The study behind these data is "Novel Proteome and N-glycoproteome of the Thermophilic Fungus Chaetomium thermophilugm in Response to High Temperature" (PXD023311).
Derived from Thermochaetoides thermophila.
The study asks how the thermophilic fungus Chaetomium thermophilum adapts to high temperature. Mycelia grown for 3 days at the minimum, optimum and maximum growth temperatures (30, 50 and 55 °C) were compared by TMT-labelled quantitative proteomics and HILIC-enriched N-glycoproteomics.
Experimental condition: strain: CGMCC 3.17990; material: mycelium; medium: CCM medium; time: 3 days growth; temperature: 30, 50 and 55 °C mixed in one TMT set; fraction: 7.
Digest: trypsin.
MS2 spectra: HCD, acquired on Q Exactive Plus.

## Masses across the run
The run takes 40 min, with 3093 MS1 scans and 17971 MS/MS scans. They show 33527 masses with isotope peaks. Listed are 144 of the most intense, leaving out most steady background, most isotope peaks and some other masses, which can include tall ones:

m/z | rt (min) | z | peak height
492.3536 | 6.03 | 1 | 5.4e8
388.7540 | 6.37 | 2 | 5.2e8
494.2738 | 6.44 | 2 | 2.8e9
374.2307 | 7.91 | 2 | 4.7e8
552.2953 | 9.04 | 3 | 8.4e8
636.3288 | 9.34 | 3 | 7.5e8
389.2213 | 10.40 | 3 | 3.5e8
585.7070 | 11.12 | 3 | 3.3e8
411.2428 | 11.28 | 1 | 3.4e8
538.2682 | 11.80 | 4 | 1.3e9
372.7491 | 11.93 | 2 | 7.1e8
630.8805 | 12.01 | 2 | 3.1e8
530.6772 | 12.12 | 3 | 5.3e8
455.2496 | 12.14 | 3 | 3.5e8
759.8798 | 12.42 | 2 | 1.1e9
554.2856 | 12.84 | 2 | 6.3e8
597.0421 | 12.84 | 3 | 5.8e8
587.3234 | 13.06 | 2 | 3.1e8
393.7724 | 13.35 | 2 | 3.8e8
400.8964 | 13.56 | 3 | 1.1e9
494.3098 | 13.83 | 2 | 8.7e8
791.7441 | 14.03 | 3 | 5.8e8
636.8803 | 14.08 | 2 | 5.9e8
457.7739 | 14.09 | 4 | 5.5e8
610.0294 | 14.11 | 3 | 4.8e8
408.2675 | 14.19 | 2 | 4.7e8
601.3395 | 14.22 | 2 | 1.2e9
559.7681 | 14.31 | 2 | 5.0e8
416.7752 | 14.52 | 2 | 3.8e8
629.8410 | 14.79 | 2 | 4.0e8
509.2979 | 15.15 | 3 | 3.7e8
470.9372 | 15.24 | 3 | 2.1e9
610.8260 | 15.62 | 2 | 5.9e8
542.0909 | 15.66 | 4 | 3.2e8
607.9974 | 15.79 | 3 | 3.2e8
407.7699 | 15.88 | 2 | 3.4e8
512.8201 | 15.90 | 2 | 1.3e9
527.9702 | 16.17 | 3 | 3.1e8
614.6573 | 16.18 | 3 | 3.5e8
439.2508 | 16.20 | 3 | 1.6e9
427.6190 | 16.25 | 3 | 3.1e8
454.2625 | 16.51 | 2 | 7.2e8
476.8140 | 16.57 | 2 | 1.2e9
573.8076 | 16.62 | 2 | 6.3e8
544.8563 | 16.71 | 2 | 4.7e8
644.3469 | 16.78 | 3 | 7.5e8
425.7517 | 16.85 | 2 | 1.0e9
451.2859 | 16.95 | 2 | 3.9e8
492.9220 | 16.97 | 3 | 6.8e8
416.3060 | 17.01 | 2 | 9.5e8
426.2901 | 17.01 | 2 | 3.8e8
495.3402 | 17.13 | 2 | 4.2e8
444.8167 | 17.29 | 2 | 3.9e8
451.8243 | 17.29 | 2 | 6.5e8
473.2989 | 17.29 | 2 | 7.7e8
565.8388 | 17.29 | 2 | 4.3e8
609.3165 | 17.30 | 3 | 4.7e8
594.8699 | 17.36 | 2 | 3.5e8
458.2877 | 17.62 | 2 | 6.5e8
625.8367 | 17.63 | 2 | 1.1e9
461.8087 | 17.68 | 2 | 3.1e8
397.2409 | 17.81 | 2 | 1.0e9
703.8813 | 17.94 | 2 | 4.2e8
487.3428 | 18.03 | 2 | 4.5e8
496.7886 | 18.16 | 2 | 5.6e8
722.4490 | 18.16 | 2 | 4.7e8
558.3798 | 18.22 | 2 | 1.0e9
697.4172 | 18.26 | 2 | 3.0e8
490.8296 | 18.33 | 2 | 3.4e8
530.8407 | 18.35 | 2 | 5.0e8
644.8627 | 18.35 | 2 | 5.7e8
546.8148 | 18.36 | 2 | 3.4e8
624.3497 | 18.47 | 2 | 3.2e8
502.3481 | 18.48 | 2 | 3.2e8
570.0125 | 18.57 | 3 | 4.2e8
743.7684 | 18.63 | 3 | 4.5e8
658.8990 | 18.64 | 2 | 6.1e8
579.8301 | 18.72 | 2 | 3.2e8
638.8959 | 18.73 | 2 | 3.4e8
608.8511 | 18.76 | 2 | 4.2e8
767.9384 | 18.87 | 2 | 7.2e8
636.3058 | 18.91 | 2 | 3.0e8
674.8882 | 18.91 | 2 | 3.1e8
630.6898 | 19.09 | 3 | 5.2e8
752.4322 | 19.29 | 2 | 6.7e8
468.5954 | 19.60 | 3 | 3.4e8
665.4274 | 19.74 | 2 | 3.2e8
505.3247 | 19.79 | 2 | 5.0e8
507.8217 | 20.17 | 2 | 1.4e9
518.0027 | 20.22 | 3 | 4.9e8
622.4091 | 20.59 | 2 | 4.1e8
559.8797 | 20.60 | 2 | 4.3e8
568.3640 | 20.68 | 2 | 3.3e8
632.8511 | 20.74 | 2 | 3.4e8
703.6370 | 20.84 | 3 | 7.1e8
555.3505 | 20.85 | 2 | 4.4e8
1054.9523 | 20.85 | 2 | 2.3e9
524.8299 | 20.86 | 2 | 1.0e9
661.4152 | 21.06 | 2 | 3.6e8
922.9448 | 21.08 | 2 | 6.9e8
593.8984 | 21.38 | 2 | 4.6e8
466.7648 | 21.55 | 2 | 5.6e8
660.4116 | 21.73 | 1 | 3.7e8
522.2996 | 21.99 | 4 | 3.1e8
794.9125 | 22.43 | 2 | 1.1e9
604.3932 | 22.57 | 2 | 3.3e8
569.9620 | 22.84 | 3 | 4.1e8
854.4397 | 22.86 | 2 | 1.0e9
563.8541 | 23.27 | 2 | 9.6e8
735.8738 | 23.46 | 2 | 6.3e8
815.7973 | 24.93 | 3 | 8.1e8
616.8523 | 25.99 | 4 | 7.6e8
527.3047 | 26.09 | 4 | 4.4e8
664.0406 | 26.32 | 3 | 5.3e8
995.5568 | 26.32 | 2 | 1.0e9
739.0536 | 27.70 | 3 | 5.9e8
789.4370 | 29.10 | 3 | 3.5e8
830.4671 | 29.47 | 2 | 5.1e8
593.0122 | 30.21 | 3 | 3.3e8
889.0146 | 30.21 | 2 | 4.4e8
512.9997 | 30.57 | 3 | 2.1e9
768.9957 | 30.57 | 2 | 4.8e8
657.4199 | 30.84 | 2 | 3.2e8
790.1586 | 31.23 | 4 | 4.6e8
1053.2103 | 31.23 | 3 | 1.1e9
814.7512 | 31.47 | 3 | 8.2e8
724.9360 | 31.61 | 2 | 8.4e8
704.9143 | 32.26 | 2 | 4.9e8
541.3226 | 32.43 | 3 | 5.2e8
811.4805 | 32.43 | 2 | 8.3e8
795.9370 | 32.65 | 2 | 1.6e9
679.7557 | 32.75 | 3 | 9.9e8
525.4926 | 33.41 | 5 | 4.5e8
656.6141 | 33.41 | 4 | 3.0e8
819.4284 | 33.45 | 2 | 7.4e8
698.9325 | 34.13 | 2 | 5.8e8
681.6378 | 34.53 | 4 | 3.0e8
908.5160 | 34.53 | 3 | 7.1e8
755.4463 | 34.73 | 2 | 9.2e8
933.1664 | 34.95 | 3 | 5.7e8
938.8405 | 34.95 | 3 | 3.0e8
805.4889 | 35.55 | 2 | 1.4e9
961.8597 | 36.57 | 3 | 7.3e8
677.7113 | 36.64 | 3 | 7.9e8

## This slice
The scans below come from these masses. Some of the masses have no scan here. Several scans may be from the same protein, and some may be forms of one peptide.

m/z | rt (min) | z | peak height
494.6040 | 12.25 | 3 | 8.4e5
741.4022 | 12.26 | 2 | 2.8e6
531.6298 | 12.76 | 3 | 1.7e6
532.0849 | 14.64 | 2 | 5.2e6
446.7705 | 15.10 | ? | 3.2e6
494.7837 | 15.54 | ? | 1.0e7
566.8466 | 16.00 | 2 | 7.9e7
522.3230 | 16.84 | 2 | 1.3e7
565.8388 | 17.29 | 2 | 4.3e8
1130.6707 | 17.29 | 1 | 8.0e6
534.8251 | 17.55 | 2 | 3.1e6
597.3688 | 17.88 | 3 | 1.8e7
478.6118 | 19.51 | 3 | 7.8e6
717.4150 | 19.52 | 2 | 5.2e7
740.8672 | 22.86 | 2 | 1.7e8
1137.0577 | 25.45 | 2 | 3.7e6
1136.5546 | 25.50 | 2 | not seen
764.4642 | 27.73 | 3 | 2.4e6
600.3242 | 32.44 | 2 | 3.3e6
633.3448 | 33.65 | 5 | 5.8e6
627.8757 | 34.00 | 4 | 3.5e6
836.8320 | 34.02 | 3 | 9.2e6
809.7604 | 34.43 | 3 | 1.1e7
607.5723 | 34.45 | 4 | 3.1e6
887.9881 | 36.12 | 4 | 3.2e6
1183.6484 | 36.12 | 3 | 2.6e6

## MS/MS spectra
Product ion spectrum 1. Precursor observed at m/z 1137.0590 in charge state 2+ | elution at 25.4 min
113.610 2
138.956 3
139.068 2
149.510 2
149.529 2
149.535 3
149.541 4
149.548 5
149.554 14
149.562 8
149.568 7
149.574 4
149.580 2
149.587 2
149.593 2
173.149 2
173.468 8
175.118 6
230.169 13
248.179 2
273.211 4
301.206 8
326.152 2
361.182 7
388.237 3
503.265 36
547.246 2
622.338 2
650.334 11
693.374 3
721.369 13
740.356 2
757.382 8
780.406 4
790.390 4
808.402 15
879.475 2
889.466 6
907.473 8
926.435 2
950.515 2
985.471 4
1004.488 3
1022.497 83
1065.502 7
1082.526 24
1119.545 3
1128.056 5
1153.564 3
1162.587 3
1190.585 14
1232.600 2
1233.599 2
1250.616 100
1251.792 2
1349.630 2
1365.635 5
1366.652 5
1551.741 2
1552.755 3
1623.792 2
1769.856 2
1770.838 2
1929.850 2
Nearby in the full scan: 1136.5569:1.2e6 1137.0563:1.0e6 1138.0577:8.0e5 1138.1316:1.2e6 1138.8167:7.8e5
Peak annotations: 175.118 (y1 +R); 361.182 (y3 +GE); 547.246 (y5 +GE); 757.382 (y7 +PL); 985.471 (y9 +PM); 1082.526 (y10 +P); 1153.564 (y11 +A); 1250.616 (y12 +P); 1365.635 (y13 +D); 1551.741 (y15 +SV); 1769.856 (y17 +FA); 301.206 (b1 +(+229.16)-A); 388.237 (b2 +S); 503.265 (b3 +D); 650.334 (b4 +F); 721.369 (b5 +A); 808.402 (b6 +S); 907.473 (b7 +V); 1022.497 (b8 +D); 1119.545 (b9 +P); 1190.585 (b10 +A); 740.356 (y7-NH3); 1065.502 (y10-NH3); 1232.600 (y12-H2O); 1233.599 (y12-NH3); 790.390 (b6-H2O); 889.466 (b7-H2O); 1004.488 (b8-H2O); 273.211 (a1); 622.338 (a4); 693.374 (a5); 780.406 (a6); 879.475 (a7); 1162.587 (a10); 326.152 (int PPM); 230.169 (intact tag); 1552.755 (y15 M+1)
Match: (+229.16)-ASDFASVDPAPPMPLGEGER via the M+1 peak
Certainty: near certain, 99%

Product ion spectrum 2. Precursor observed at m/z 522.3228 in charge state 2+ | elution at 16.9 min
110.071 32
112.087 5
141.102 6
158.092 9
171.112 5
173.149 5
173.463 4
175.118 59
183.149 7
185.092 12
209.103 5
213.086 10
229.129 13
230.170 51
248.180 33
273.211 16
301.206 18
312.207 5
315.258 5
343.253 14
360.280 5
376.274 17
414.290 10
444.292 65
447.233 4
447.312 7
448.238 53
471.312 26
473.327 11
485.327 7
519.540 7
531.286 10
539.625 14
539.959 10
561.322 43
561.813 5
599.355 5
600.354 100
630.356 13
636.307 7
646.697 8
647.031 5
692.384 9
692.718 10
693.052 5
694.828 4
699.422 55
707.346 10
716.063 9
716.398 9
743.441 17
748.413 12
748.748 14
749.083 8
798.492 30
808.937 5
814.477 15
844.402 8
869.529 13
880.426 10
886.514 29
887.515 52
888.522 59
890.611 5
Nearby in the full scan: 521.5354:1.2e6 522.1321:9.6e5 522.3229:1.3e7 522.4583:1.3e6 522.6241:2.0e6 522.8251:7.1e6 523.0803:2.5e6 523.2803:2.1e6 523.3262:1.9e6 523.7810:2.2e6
Peak annotations: 175.118 (y1 +R); 444.292 (y4 +VVA); 630.356 (y6 +AD); 743.441 (y7 +I); 301.206 (b1 +(+229.16)-A); 414.290 (b2 +I); 485.327 (b3 +A); 600.354 (b4 +D); 699.422 (b5 +V); 798.492 (b6 +V); 869.529 (b7 +A); 158.092 (y1-NH3); 229.129 (y2-NH3); 273.211 (a1); 112.087 (imm R-NH3); 230.170 (intact tag)
Match: (+229.16)-AIADVVAR
Certainty: near certain, 99%

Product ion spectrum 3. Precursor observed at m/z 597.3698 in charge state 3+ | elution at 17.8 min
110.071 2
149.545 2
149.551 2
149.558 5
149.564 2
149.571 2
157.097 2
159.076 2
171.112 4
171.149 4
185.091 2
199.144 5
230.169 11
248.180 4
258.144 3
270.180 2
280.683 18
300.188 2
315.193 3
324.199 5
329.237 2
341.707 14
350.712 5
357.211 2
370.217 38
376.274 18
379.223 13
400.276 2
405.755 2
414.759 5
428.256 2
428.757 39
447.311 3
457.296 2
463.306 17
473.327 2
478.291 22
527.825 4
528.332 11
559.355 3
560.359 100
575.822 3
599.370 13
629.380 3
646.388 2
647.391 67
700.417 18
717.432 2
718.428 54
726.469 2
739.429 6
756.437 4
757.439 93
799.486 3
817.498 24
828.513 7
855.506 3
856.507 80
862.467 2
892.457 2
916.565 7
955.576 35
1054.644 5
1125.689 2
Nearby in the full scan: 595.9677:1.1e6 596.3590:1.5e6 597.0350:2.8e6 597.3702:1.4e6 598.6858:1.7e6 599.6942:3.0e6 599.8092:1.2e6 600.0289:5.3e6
Peak annotations: none
Match: not identified

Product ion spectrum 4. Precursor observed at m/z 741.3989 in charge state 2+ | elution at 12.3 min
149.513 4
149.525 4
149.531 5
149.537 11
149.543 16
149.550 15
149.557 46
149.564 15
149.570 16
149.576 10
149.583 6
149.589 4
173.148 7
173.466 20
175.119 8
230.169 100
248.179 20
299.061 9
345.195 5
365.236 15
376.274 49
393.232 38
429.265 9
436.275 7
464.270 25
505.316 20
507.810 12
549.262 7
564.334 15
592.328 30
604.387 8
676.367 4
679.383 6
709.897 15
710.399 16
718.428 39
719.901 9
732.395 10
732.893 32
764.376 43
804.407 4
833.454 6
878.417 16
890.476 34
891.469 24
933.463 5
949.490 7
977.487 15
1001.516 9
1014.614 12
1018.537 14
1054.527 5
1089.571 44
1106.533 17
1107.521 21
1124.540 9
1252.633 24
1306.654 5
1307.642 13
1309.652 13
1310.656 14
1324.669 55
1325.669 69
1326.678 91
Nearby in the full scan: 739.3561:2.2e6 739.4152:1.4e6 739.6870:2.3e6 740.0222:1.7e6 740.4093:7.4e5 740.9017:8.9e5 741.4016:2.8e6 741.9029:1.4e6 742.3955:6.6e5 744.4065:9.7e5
Peak annotations: 376.274 (y1 +K(+229.16)); 505.316 (y2 +E); 604.387 (y3 +V); 718.428 (y4 +N); 833.454 (y5 +D); 890.476 (y6 +G); 1018.537 (y7 +Q); 1089.571 (y8 +A); 393.232 (b1 +(+229.16)-Y); 464.270 (b2 +A); 592.328 (b3 +Q); 764.376 (b5 +GD); 878.417 (b6 +N); 977.487 (b7 +V); 1106.533 (b8 +E); 1001.516 (y7-NH3); 365.236 (a1); 436.275 (a2); 564.334 (a3); 949.490 (a7); 732.395 (parent-H2O 2+); 732.893 (parent-NH3 2+); 230.169 (intact tag)
Match: (+229.16)-YAQGDNVEK(+229.16)
Certainty: near certain, 99%

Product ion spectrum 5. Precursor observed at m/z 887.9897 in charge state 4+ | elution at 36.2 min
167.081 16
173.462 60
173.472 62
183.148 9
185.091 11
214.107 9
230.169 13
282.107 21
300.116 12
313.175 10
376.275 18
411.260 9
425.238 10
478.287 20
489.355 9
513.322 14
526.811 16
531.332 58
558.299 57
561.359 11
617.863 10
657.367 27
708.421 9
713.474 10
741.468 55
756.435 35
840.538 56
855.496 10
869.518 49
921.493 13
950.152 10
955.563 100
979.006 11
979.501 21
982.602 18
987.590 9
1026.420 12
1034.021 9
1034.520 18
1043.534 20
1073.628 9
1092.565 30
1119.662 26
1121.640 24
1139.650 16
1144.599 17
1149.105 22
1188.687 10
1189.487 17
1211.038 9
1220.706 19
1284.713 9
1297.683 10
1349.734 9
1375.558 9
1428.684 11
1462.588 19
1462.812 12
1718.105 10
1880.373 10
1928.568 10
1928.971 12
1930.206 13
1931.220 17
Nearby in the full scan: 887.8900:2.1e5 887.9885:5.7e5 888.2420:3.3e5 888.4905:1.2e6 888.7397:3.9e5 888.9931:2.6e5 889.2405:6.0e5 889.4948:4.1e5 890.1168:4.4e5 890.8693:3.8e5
Peak annotations: 558.299 (y5); 657.367 (y6 +V); 756.435 (y7 +V); 869.518 (y8 +I); 982.602 (y9 +L); 1119.662 (y10 +H); 1220.706 (y11 +T); 921.493 (y16 2+); 979.006 (y17 2+ +D); 1092.565 (y19 2+ +VQ); 1149.105 (y20 2+ +L); 1297.683 (y23 2+ +PSL); 531.332 (b3 +(+229.16)-SLT); 741.468 (b5 +PI); 840.538 (b6 +V); 955.563 (b7 +D); 1139.650 (b9 +PS); 1034.021 (y18-H2O 2+); 1034.520 (y18-NH3 2+); 513.322 (b3-H2O); 1121.640 (b9-H2O); 713.474 (a5); 167.081 (int PS-H2O); 185.091 (int PS); 282.107 (int DPS-H2O); 300.116 (int DPS); 411.260 (int TPIV); 425.238 (int PIVD); 230.169 (intact tag); 979.501 (y17 2+ M+1)
Match: (+229.16)-SLTPIVDPSLLVQDSEYLETHLIVVPTNAR
Certainty: near certain, 99%

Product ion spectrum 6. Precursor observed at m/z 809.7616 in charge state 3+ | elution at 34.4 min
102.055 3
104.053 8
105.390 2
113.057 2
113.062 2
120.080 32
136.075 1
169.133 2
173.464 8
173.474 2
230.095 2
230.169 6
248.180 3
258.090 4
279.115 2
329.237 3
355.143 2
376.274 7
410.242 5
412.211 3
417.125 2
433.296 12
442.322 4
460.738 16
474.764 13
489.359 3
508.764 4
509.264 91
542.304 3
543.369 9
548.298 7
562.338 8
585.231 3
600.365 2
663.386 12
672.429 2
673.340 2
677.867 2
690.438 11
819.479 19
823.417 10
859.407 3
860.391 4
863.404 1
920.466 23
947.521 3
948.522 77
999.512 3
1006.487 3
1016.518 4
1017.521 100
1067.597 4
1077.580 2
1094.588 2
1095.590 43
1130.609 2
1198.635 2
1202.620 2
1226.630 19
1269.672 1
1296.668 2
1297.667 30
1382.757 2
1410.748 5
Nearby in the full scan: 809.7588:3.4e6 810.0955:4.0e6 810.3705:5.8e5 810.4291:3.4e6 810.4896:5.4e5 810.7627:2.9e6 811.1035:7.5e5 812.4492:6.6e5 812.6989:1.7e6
Peak annotations: 376.274 (y1 +K(+229.16)); 433.296 (y2 +G); 562.338 (y3 +E); 663.386 (y4 +T); 823.417 (y5 +C(+57.02)); 412.211 (y5 2+); 920.466 (y6 +P); 460.738 (y6 2+); 1017.521 (y7 +P); 509.264 (y7 2+); 1130.609 (y8 +I); 329.237 (b1 +(+229.16)-V); 442.322 (b2 +L); 543.369 (b3 +T); 690.438 (b4 +F); 819.479 (b5 +E); 948.522 (b6 +E); 1095.590 (b7 +F); 1226.630 (b8 +M); 1297.667 (b9 +A); 1410.748 (b10 +I); 999.512 (y7-H2O); 672.429 (b4-H2O); 1077.580 (b7-H2O); 1067.597 (a7); 1198.635 (a8); 1269.672 (a9); 1382.757 (a10); 230.095 (int PC(+57.02)-CO); 258.090 (int PC(+57.02)); 279.115 (int FM); 355.143 (int PPC(+57.02)); 585.231 (int PPC(+57.02)TE); 102.055 (imm E); 104.053 (imm M); 120.080 (imm F); 230.169 (intact tag)
Match: (+229.16)-VLTFEEFMAIPPC(+57.02)TEGK(+229.16)
Certainty: near certain, 99%

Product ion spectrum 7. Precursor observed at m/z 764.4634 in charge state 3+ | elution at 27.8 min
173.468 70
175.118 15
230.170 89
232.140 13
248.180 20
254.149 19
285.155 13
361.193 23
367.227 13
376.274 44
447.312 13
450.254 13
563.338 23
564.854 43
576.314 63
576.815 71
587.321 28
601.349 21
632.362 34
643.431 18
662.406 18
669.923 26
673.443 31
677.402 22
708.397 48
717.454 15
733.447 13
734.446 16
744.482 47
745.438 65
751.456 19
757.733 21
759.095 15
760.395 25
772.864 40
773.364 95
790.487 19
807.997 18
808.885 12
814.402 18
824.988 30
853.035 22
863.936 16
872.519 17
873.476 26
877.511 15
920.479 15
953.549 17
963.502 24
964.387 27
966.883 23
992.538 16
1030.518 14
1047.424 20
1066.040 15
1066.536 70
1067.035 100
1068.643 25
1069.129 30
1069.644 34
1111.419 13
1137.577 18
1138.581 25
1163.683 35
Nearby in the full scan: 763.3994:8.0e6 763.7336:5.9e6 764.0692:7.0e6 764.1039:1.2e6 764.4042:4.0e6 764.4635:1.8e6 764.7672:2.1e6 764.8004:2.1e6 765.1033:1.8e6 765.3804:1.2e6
Peak annotations: 376.274 (y1 +K(+229.16)); 447.312 (y2 +A); 677.402 (y4 +Q(+0.98)T); 790.487 (y5 +L); 953.549 (y6 +Y); 1163.683 (y8 +PI); 853.035 (y11 2+ +LAK(+229.16)); 587.321 (b3 +(+229.16)-ELD); 564.854 (b6 2+ +LAK(+229.16)); 669.923 (b8 2+ +PI); 751.456 (b9 2+ +Y); 807.997 (b10 2+ +L); 872.519 (b11 2+ +Q(+0.98)); 230.170 (intact tag)
Match: (+229.16)-ELDLAK(+229.16)PIYLQ(+0.98)TAK(+229.16)
Certainty: near certain, 98%

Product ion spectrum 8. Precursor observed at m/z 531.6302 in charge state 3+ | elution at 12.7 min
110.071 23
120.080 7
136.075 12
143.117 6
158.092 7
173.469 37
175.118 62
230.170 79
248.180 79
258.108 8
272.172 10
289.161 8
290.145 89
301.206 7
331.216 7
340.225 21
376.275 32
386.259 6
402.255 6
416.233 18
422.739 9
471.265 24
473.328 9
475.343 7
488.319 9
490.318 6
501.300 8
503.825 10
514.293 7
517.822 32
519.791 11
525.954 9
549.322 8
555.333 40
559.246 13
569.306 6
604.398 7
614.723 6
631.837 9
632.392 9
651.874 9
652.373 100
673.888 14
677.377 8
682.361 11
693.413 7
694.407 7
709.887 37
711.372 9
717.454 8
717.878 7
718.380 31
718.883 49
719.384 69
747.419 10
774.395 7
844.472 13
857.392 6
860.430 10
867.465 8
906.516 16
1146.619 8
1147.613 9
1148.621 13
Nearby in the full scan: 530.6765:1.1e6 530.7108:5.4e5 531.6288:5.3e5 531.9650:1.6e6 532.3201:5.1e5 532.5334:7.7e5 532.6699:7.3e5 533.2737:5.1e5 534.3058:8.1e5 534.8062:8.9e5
Peak annotations: 175.118 (y1 +R); 290.145 (y2 +D); 559.246 (y5 +PGD); 631.837 (y9 2+); 331.216 (b1 +(+229.16)-T); 402.255 (b2 +A); 549.322 (b3 +F); 677.377 (b4 +Q); 517.822 (b5 2+ +K(+229.16)); 652.373 (b8 2+ +PGD); 709.887 (b9 2+ +D); 158.092 (y1-NH3); 525.954 (parent-NH3 3+); 120.080 (imm F); 230.170 (intact tag)
Match: (+229.16)-TAFQK(+229.16)PGDDR
Certainty: near certain, 99%

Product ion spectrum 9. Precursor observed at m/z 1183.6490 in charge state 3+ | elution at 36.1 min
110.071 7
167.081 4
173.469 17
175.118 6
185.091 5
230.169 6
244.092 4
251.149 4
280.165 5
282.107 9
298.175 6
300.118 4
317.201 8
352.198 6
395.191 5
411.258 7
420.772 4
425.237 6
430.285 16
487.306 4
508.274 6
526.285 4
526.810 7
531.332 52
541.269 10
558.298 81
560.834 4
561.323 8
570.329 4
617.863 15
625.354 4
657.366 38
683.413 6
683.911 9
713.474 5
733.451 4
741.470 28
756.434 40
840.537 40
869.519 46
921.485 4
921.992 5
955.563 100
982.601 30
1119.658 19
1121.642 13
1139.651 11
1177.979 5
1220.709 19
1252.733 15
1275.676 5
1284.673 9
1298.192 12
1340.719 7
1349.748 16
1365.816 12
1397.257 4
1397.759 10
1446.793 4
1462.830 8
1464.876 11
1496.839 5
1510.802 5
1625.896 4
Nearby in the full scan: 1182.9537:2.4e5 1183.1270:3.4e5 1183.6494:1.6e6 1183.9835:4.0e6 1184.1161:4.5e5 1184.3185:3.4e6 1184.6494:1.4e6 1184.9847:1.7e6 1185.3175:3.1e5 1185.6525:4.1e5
The same neutral mass as scan 5, in a different charge state and at about the same time. The peaks in common include that scan's y5, y6, y7, y8, y9, y10, y11 and y16 2+.
Peak annotations: 175.118 (y1 +R); 558.298 (y5); 657.366 (y6 +V); 756.434 (y7 +V); 869.519 (y8 +I); 982.601 (y9 +L); 1119.658 (y10 +H); 1220.709 (y11 +T); 1349.748 (y12 +E); 1462.830 (y13 +L); 1625.896 (y14 +Y); 921.485 (y16 2+ +SE); 317.201 (b1 +(+229.16)-S); 430.285 (b2 +L); 531.332 (b3 +T); 741.470 (b5 +PI); 840.537 (b6 +V); 955.563 (b7 +D); 1139.651 (b9 +PS); 1252.733 (b10 +L); 1365.816 (b11 +L); 1464.876 (b12 +V); 1340.719 (b22 2+); 1397.257 (b23 2+ +I); 1446.793 (b24 2+ +V); 541.269 (y5-NH3); 1121.642 (b9-H2O); 713.474 (a5); 1177.979 (parent-NH3 3+); 167.081 (int PS-H2O); 185.091 (int PS); 244.092 (int QD); 251.149 (int HL); 280.165 (int PSL-H2O); 282.107 (int DPS-H2O); 298.175 (int PSL); 300.118 (int DPS); 352.198 (int THL); 411.258 (int TPIV); 425.237 (int PIVD); 110.071 (imm H); 230.169 (intact tag); 921.992 (y16 2+ M+1); 1397.759 (b23 2+ M+1)
Match: (+229.16)-SLTPIVDPSLLVQDSEYLETHLIVVPTNAR
Certainty: near certain, 99%

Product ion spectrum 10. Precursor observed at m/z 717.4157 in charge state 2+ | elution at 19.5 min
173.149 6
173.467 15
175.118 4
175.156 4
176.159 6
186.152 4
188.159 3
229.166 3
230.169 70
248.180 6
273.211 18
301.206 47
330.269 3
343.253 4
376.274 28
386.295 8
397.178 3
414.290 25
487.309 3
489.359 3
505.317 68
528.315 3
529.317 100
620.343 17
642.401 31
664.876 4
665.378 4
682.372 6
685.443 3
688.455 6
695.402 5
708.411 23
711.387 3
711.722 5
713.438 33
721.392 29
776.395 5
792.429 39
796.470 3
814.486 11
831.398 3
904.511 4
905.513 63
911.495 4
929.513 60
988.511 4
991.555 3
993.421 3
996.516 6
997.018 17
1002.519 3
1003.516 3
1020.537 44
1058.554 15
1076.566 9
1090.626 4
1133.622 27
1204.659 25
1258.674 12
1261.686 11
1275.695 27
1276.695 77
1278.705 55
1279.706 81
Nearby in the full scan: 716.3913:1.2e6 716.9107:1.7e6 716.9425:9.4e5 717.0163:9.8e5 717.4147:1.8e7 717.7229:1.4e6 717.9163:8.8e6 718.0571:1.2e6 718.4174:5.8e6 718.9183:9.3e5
Peak annotations: 376.274 (y1 +K(+229.16)); 505.317 (y2 +E); 620.343 (y3 +D); 721.392 (y4 +T); 792.429 (y5 +A); 905.513 (y6 +L); 1020.537 (y7 +D); 1133.622 (y8 +I); 301.206 (b1 +(+229.16)-A); 414.290 (b2 +I); 529.317 (b3 +D); 642.401 (b4 +L); 713.438 (b5 +A); 814.486 (b6 +T); 929.513 (b7 +D); 1058.554 (b8 +E); 487.309 (y2-H2O); 1002.519 (y7-H2O); 1003.516 (y7-NH3); 796.470 (b6-H2O); 911.495 (b7-H2O); 273.211 (a1); 386.295 (a2); 685.443 (a5); 708.411 (parent-H2O 2+); 230.169 (intact tag)
Match: (+229.16)-AIDLATDEK(+229.16)
Certainty: near certain, 99%

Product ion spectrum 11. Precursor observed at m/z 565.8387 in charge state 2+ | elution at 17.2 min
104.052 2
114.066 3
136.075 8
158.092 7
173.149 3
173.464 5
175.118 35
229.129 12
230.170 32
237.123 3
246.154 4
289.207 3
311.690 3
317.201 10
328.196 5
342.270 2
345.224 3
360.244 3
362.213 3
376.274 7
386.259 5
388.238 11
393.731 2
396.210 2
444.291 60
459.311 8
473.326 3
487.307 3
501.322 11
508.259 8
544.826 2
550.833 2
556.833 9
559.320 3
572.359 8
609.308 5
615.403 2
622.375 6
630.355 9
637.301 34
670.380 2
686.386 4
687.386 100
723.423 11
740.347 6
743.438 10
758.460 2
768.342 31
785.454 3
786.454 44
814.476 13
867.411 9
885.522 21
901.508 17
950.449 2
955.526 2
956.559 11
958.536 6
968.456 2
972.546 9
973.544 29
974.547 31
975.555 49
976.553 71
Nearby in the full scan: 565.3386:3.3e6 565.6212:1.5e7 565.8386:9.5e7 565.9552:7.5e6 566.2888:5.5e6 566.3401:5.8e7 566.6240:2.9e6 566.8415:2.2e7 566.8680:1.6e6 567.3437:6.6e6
Compared with scan 2, this peptide measures about 87.03 Da heavier. The peaks in common include that scan's y1, y4, y6 and y7. Moved by the same mass: that scan's b1 to 388.238 (b2 here), b2 to 501.322 (b3 here), b3 to 572.359 (b4 here), b4 to 687.386 (b5 here), b5 to 786.454 (b6 here).
Peak annotations: 175.118 (y1 +R); 246.154 (y2 +A); 345.224 (y3 +V); 444.291 (y4 +V); 559.320 (y5 +D); 630.355 (y6 +A); 743.438 (y7 +I); 814.476 (y8 +A); 317.201 (b1 +(+229.16)-S); 388.238 (b2 +A); 501.322 (b3 +I); 572.359 (b4 +A); 687.386 (b5 +D); 786.454 (b6 +V); 885.522 (b7 +V); 956.559 (b8 +A); 158.092 (y1-NH3); 229.129 (y2-NH3); 328.196 (y3-NH3); 289.207 (a1); 360.244 (a2); 473.326 (a3); 758.460 (a6); 556.833 (parent-H2O 2+); 230.170 (intact tag)
Match: (+229.16)-SAIADVVAR
Certainty: near certain, 99%

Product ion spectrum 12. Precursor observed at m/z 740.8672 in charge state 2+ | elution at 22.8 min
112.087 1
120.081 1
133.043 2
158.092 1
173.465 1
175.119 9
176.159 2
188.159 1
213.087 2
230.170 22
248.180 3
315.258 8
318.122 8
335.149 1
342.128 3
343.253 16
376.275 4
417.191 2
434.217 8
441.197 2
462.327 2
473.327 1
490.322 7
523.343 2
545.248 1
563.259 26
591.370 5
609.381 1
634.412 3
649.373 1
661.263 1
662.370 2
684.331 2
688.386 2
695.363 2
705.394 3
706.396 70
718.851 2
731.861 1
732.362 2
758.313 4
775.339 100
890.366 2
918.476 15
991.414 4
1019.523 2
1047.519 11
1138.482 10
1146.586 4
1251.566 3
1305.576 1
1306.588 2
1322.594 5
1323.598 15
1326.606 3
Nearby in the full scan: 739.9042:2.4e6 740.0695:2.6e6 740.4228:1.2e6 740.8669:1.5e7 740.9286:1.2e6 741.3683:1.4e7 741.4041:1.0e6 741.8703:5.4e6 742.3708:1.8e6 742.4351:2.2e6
Peak annotations: 175.119 (y1 +R); 335.149 (y2 +C(+57.02)); 434.217 (y3 +V); 563.259 (y4 +E); 775.339 (y6 +PD); 890.366 (y7 +D); 991.414 (y8 +T); 1138.482 (y9 +F); 343.253 (b1 +(+229.16)-L); 490.322 (b2 +F); 591.370 (b3 +T); 706.396 (b4 +D); 918.476 (b6 +PD); 1047.519 (b7 +E); 1146.586 (b8 +V); 158.092 (y1-NH3); 318.122 (y2-NH3); 417.191 (y3-NH3); 545.248 (y4-H2O); 661.263 (y5-NH3); 758.313 (y6-NH3); 688.386 (b4-H2O); 315.258 (a1); 462.327 (a2); 1019.523 (a7); 731.861 (parent-H2O 2+); 213.087 (int DP); 342.128 (int PDE); 441.197 (int PDEV); 112.087 (imm R-NH3); 120.081 (imm F); 133.043 (imm C(cam)); 230.170 (intact tag); 732.362 (parent-H2O 2+ M+1)
Match: (+229.16)-LFTDPDEVC(+57.02)R
Certainty: near certain, 99%

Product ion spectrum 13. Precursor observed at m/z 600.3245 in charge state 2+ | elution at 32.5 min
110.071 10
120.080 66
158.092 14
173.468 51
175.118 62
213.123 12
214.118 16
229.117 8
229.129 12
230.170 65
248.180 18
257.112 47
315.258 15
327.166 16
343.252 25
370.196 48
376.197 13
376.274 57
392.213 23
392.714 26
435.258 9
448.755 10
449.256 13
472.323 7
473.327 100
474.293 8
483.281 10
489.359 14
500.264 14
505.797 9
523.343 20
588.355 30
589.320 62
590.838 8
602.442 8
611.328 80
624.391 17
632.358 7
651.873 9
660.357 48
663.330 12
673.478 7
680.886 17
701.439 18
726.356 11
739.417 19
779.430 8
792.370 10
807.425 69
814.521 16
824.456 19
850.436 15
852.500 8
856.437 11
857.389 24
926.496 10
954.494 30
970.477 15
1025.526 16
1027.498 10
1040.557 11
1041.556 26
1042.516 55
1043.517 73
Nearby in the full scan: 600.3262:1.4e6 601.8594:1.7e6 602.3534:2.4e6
Peak annotations: 175.118 (y1 +R); 611.328 (y5); 726.356 (y6 +D); 857.389 (y7 +M); 343.252 (b1 +(+229.16)-L); 474.293 (b2 +M); 589.320 (b3 +D); 660.357 (b4 +A); 807.425 (b5 +F); 954.494 (b6 +F); 1025.526 (b7 +A); 158.092 (y1-NH3); 229.129 (y2-NH3); 376.197 (y3-NH3); 315.258 (a1); 632.358 (a4); 779.430 (a5); 926.496 (a6); 120.080 (imm F); 230.170 (intact tag)
Match: (+229.16)-LMDAFFAR
Certainty: near certain, 99%

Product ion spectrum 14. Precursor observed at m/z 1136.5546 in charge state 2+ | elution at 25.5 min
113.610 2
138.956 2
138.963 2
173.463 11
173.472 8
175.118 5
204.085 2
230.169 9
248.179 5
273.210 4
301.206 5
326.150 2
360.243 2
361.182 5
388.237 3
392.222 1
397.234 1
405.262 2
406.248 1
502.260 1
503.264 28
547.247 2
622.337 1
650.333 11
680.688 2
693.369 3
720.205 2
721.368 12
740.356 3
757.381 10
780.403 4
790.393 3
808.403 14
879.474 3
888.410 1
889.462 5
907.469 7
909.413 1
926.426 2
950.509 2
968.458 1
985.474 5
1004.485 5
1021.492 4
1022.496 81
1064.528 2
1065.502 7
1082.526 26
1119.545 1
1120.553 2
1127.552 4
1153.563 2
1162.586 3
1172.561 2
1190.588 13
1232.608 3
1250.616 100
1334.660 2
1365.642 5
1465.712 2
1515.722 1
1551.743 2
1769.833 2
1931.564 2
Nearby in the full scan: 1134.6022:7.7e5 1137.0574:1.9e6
Peak annotations: 175.118 (y1 +R); 361.182 (y3 +GE); 547.247 (y5 +GE); 757.381 (y7 +PL); 985.474 (y9 +PM); 1082.526 (y10 +P); 1153.563 (y11 +A); 1250.616 (y12 +P); 1365.642 (y13 +D); 1551.743 (y15 +SV); 1769.833 (y17 +FA); 301.206 (b1 +(+229.16)-A); 388.237 (b2 +S); 503.264 (b3 +D); 650.333 (b4 +F); 721.368 (b5 +A); 808.403 (b6 +S); 907.469 (b7 +V); 1022.496 (b8 +D); 1119.545 (b9 +P); 1190.588 (b10 +A); 1515.722 (b13 +PPM); 740.356 (y7-NH3); 1065.502 (y10-NH3); 1232.608 (y12-H2O); 790.393 (b6-H2O); 889.462 (b7-H2O); 1004.485 (b8-H2O); 273.210 (a1); 360.243 (a2); 622.337 (a4); 693.369 (a5); 780.403 (a6); 879.474 (a7); 1162.586 (a10); 1127.552 (parent-H2O 2+); 326.150 (int PPM); 230.169 (intact tag)
Match: (+229.16)-ASDFASVDPAPPMPLGEGER
Certainty: near certain, 99%

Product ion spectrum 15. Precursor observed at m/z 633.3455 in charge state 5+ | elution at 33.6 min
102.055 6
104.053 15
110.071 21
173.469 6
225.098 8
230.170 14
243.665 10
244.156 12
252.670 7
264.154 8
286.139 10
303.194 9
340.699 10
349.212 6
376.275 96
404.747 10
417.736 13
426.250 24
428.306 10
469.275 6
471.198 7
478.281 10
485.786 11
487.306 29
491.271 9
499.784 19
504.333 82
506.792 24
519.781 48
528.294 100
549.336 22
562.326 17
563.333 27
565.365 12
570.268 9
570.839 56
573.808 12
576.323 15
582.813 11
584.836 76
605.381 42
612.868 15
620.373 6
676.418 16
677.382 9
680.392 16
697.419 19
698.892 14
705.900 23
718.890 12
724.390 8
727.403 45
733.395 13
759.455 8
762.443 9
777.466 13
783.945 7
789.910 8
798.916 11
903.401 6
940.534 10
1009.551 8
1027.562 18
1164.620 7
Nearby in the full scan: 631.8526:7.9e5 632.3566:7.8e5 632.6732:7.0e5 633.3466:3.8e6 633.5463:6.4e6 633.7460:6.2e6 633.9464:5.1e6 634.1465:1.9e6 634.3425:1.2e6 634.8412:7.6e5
Peak annotations: none
Match: none found

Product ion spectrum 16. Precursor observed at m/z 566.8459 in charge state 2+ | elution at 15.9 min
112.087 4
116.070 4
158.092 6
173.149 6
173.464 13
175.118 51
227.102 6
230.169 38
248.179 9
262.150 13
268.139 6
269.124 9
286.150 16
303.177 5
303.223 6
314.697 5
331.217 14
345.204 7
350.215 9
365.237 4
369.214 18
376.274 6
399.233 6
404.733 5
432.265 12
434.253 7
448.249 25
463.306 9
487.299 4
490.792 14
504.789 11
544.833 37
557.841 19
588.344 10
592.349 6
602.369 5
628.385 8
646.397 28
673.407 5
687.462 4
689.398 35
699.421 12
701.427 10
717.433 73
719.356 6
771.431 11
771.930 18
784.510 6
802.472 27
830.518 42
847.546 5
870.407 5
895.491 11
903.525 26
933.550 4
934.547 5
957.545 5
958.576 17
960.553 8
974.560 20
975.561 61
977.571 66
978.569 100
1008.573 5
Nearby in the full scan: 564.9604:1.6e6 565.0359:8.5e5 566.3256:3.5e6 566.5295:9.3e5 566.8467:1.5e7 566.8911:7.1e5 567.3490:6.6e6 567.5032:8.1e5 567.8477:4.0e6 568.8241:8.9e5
Peak annotations: 175.118 (y1 +R); 303.177 (y2 +Q); 487.299 (y4 +AL); 588.344 (y5 +T); 701.427 (y6 +L); 802.472 (y7 +T); 331.217 (b1 +(+229.16)-T); 432.265 (b2 +T); 646.397 (b4 +LT); 717.433 (b5 +A); 830.518 (b6 +L); 958.576 (b7 +Q); 158.092 (y1-NH3); 286.150 (y2-NH3); 399.233 (y3-NH3); 628.385 (b4-H2O); 699.421 (b5-H2O); 303.223 (a1); 557.841 (parent-H2O 2+); 112.087 (imm R-NH3); 230.169 (intact tag)
Match: (+229.16)-TTLTALQR
Certainty: near certain, 99%

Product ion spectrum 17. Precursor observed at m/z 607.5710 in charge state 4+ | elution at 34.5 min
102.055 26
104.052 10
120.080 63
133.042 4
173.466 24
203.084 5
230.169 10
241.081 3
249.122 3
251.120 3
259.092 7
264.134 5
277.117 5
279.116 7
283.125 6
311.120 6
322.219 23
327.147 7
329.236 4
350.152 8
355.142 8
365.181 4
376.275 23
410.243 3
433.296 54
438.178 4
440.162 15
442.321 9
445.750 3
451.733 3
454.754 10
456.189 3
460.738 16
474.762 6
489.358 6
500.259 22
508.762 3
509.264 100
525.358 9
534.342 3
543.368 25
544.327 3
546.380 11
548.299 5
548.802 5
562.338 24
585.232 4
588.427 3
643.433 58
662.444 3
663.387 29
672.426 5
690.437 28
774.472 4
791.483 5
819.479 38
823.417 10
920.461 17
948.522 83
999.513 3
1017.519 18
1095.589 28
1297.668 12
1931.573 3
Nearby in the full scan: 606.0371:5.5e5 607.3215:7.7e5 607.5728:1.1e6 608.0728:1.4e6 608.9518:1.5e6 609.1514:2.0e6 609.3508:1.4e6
Same neutral mass as scan 6, in a different charge state and at about the same time. Recurring here: scan 6's y2, y3, y4, y5, y6, y6 2+, y7 and y7 2+.
Peak annotations: 376.275 (y1 +K(+229.16)); 433.296 (y2 +G); 562.338 (y3 +E); 663.387 (y4 +T); 823.417 (y5 +C(+57.02)); 920.461 (y6 +P); 460.738 (y6 2+); 1017.519 (y7 +P); 509.264 (y7 2+); 329.236 (b1 +(+229.16)-V); 442.321 (b2 +L); 543.368 (b3 +T); 690.437 (b4 +F); 819.479 (b5 +E); 948.522 (b6 +E); 1095.589 (b7 +F); 1297.668 (b9 +MA); 544.327 (y3-H2O); 451.733 (y6-H2O 2+); 999.513 (y7-H2O); 500.259 (y7-H2O 2+); 525.358 (b3-H2O); 672.426 (b4-H2O); 662.444 (a4); 791.483 (a5); 203.084 (int MA); 241.081 (int EE-H2O); 249.122 (int TF); 251.120 (int FM-CO); 259.092 (int EE); 277.117 (int FE); 279.116 (int FM); 350.152 (int FMA); 355.142 (int PPC(+57.02)); 456.189 (int PPC(+57.02)T); 585.232 (int PPC(+57.02)TE); 102.055 (imm E); 104.052 (imm M); 120.080 (imm F); 133.042 (imm C(cam)); 230.169 (intact tag)
Match: (+229.16)-VLTFEEFMAIPPC(+57.02)TEGK(+229.16)
Certainty: near certain, 99%

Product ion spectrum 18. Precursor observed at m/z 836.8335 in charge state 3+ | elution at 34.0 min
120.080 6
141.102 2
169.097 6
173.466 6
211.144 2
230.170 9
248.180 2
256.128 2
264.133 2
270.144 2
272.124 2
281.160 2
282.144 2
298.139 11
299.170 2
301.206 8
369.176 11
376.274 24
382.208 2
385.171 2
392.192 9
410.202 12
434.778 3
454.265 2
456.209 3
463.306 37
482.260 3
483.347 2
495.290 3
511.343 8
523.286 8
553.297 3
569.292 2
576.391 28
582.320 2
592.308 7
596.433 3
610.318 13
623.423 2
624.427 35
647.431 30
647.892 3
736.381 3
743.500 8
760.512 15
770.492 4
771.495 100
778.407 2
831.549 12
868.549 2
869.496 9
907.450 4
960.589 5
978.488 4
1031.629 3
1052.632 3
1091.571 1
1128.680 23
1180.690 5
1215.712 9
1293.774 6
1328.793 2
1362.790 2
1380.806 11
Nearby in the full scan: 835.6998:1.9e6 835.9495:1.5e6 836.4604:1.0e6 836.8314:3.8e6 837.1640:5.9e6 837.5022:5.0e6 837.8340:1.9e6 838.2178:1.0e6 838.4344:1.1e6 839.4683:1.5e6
Peak annotations: 376.274 (y1 +K(+229.16)); 463.306 (y2 +S); 576.391 (y3 +L); 647.431 (y4 +A); 760.512 (y5 +L); 831.549 (y6 +A); 960.589 (y7 +E); 1031.629 (y8 +A); 1128.680 (y9 +P); 1215.712 (y10 +S); 1328.793 (y11 +L); 869.496 (y15 2+); 301.206 (b1 +(+229.16)-A); 511.343 (b3 +PL); 624.427 (b4 +L); 771.495 (b5 +F); 868.549 (b6 +P); 1052.632 (b8 +PS); 1180.690 (b9 +Q); 1293.774 (b10 +L); 1380.806 (b11 +S); 1362.790 (b11-H2O); 483.347 (a3); 596.433 (a4); 743.500 (a5); 141.102 (int PA-CO); 169.097 (int PA); 211.144 (int PL); 256.128 (int SPA); 264.133 (int PPS-H2O); 272.124 (int AEA); 282.144 (int PPS); 298.139 (int PAE); 369.176 (int PAEA); 385.171 (int SPAE); 410.202 (int PPSQ); 482.260 (int PAEAL); 523.286 (int PPSQL); 553.297 (int PAEALA); 610.318 (int PPSQLS); 120.080 (imm F); 230.170 (intact tag)
Match: (+229.16)-APLLFPPSQLSPAEALALSK(+229.16)
Certainty: near certain, 99%

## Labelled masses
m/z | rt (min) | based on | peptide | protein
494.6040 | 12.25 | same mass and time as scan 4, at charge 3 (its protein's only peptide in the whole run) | (+229.16)-YAQGDNVEK(+229.16) | NAT10 (rests on one peptide)
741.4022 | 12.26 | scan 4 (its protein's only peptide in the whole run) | (+229.16)-YAQGDNVEK(+229.16) | NAT10 (rests on one peptide)
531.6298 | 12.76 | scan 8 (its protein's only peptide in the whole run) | (+229.16)-TAFQK(+229.16)PGDDR | SPX domain-containing protein (G0S006) (rests on one peptide)
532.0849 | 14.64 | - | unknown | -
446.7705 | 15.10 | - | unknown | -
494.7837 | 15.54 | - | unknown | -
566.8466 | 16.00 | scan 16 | (+229.16)-TTLTALQR | V-type proton ATPase subunit C (G0SEQ7)
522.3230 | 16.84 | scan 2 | (+229.16)-AIADVVAR | Putative 60S ribosomal protein (G0SD68)
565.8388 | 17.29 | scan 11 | (+229.16)-SAIADVVAR | Putative 60S ribosomal protein (G0SD68)
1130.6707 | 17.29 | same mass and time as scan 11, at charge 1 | (+229.16)-SAIADVVAR | Putative 60S ribosomal protein (G0SD68)
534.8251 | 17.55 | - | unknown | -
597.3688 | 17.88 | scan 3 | unknown | -
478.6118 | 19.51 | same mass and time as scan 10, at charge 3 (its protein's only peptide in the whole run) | (+229.16)-AIDLATDEK(+229.16) | Thioredoxin-like protein (G0SCN4) (rests on one peptide)
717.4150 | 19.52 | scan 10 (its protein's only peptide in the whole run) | (+229.16)-AIDLATDEK(+229.16) | Thioredoxin-like protein (G0SCN4) (rests on one peptide)
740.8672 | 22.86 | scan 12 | (+229.16)-LFTDPDEVC(+57.02)R | Uncharacterized protein (G0SEX8)
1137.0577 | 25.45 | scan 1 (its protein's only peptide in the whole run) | (+229.16)-ASDFASVDPAPPMPLGEGER via the M+1 peak | LIA1 (rests on one peptide)
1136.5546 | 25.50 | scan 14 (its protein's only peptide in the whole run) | (+229.16)-ASDFASVDPAPPMPLGEGER | LIA1 (rests on one peptide)
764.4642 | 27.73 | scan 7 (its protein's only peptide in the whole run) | (+229.16)-ELDLAK(+229.16)PIYLQ(+0.98)TAK(+229.16) | S-adenosylmethionine synthase (G0S098) (rests on one peptide)
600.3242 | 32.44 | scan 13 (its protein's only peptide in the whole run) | (+229.16)-LMDAFFAR | Putative complex I protein (G0SDL6) (rests on one peptide)
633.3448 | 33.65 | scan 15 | unknown | -
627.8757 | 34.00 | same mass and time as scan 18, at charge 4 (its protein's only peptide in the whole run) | (+229.16)-APLLFPPSQLSPAEALALSK(+229.16) | ER membrane protein complex subunit 2 (G0SGK9) (rests on one peptide)
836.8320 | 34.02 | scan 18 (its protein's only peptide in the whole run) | (+229.16)-APLLFPPSQLSPAEALALSK(+229.16) | ER membrane protein complex subunit 2 (G0SGK9) (rests on one peptide)
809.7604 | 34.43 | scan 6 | (+229.16)-VLTFEEFMAIPPC(+57.02)TEGK(+229.16) | Uncharacterized protein (G0SEX8)
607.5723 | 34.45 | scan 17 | (+229.16)-VLTFEEFMAIPPC(+57.02)TEGK(+229.16) | Uncharacterized protein (G0SEX8)
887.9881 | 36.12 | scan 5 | (+229.16)-SLTPIVDPSLLVQDSEYLETHLIVVPTNAR | V-type proton ATPase subunit C (G0SEQ7)
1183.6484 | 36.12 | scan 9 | (+229.16)-SLTPIVDPSLLVQDSEYLETHLIVVPTNAR | V-type proton ATPase subunit C (G0SEQ7)

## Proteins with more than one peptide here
- Scans 2 and 11: 2 peptides of Putative 60S ribosomal protein (CTHT_0059140, G0SD68, Chaetomium thermophilum). These scans cover residues 10-18 of its 120 residues.
- Scans 5, 9 and 16: 2 peptides of V-type proton ATPase subunit C (CTHT_0059350, G0SEQ7, Chaetomium thermophilum). These scans cover residues 148-155 and 165-194 of its 384 residues.
- Scans 6, 12 and 17: 2 peptides of Uncharacterized protein (CTHT_0060070, G0SEX8, Chaetomium thermophilum). These scans cover residues 17-26 and 62-78 of its 339 residues.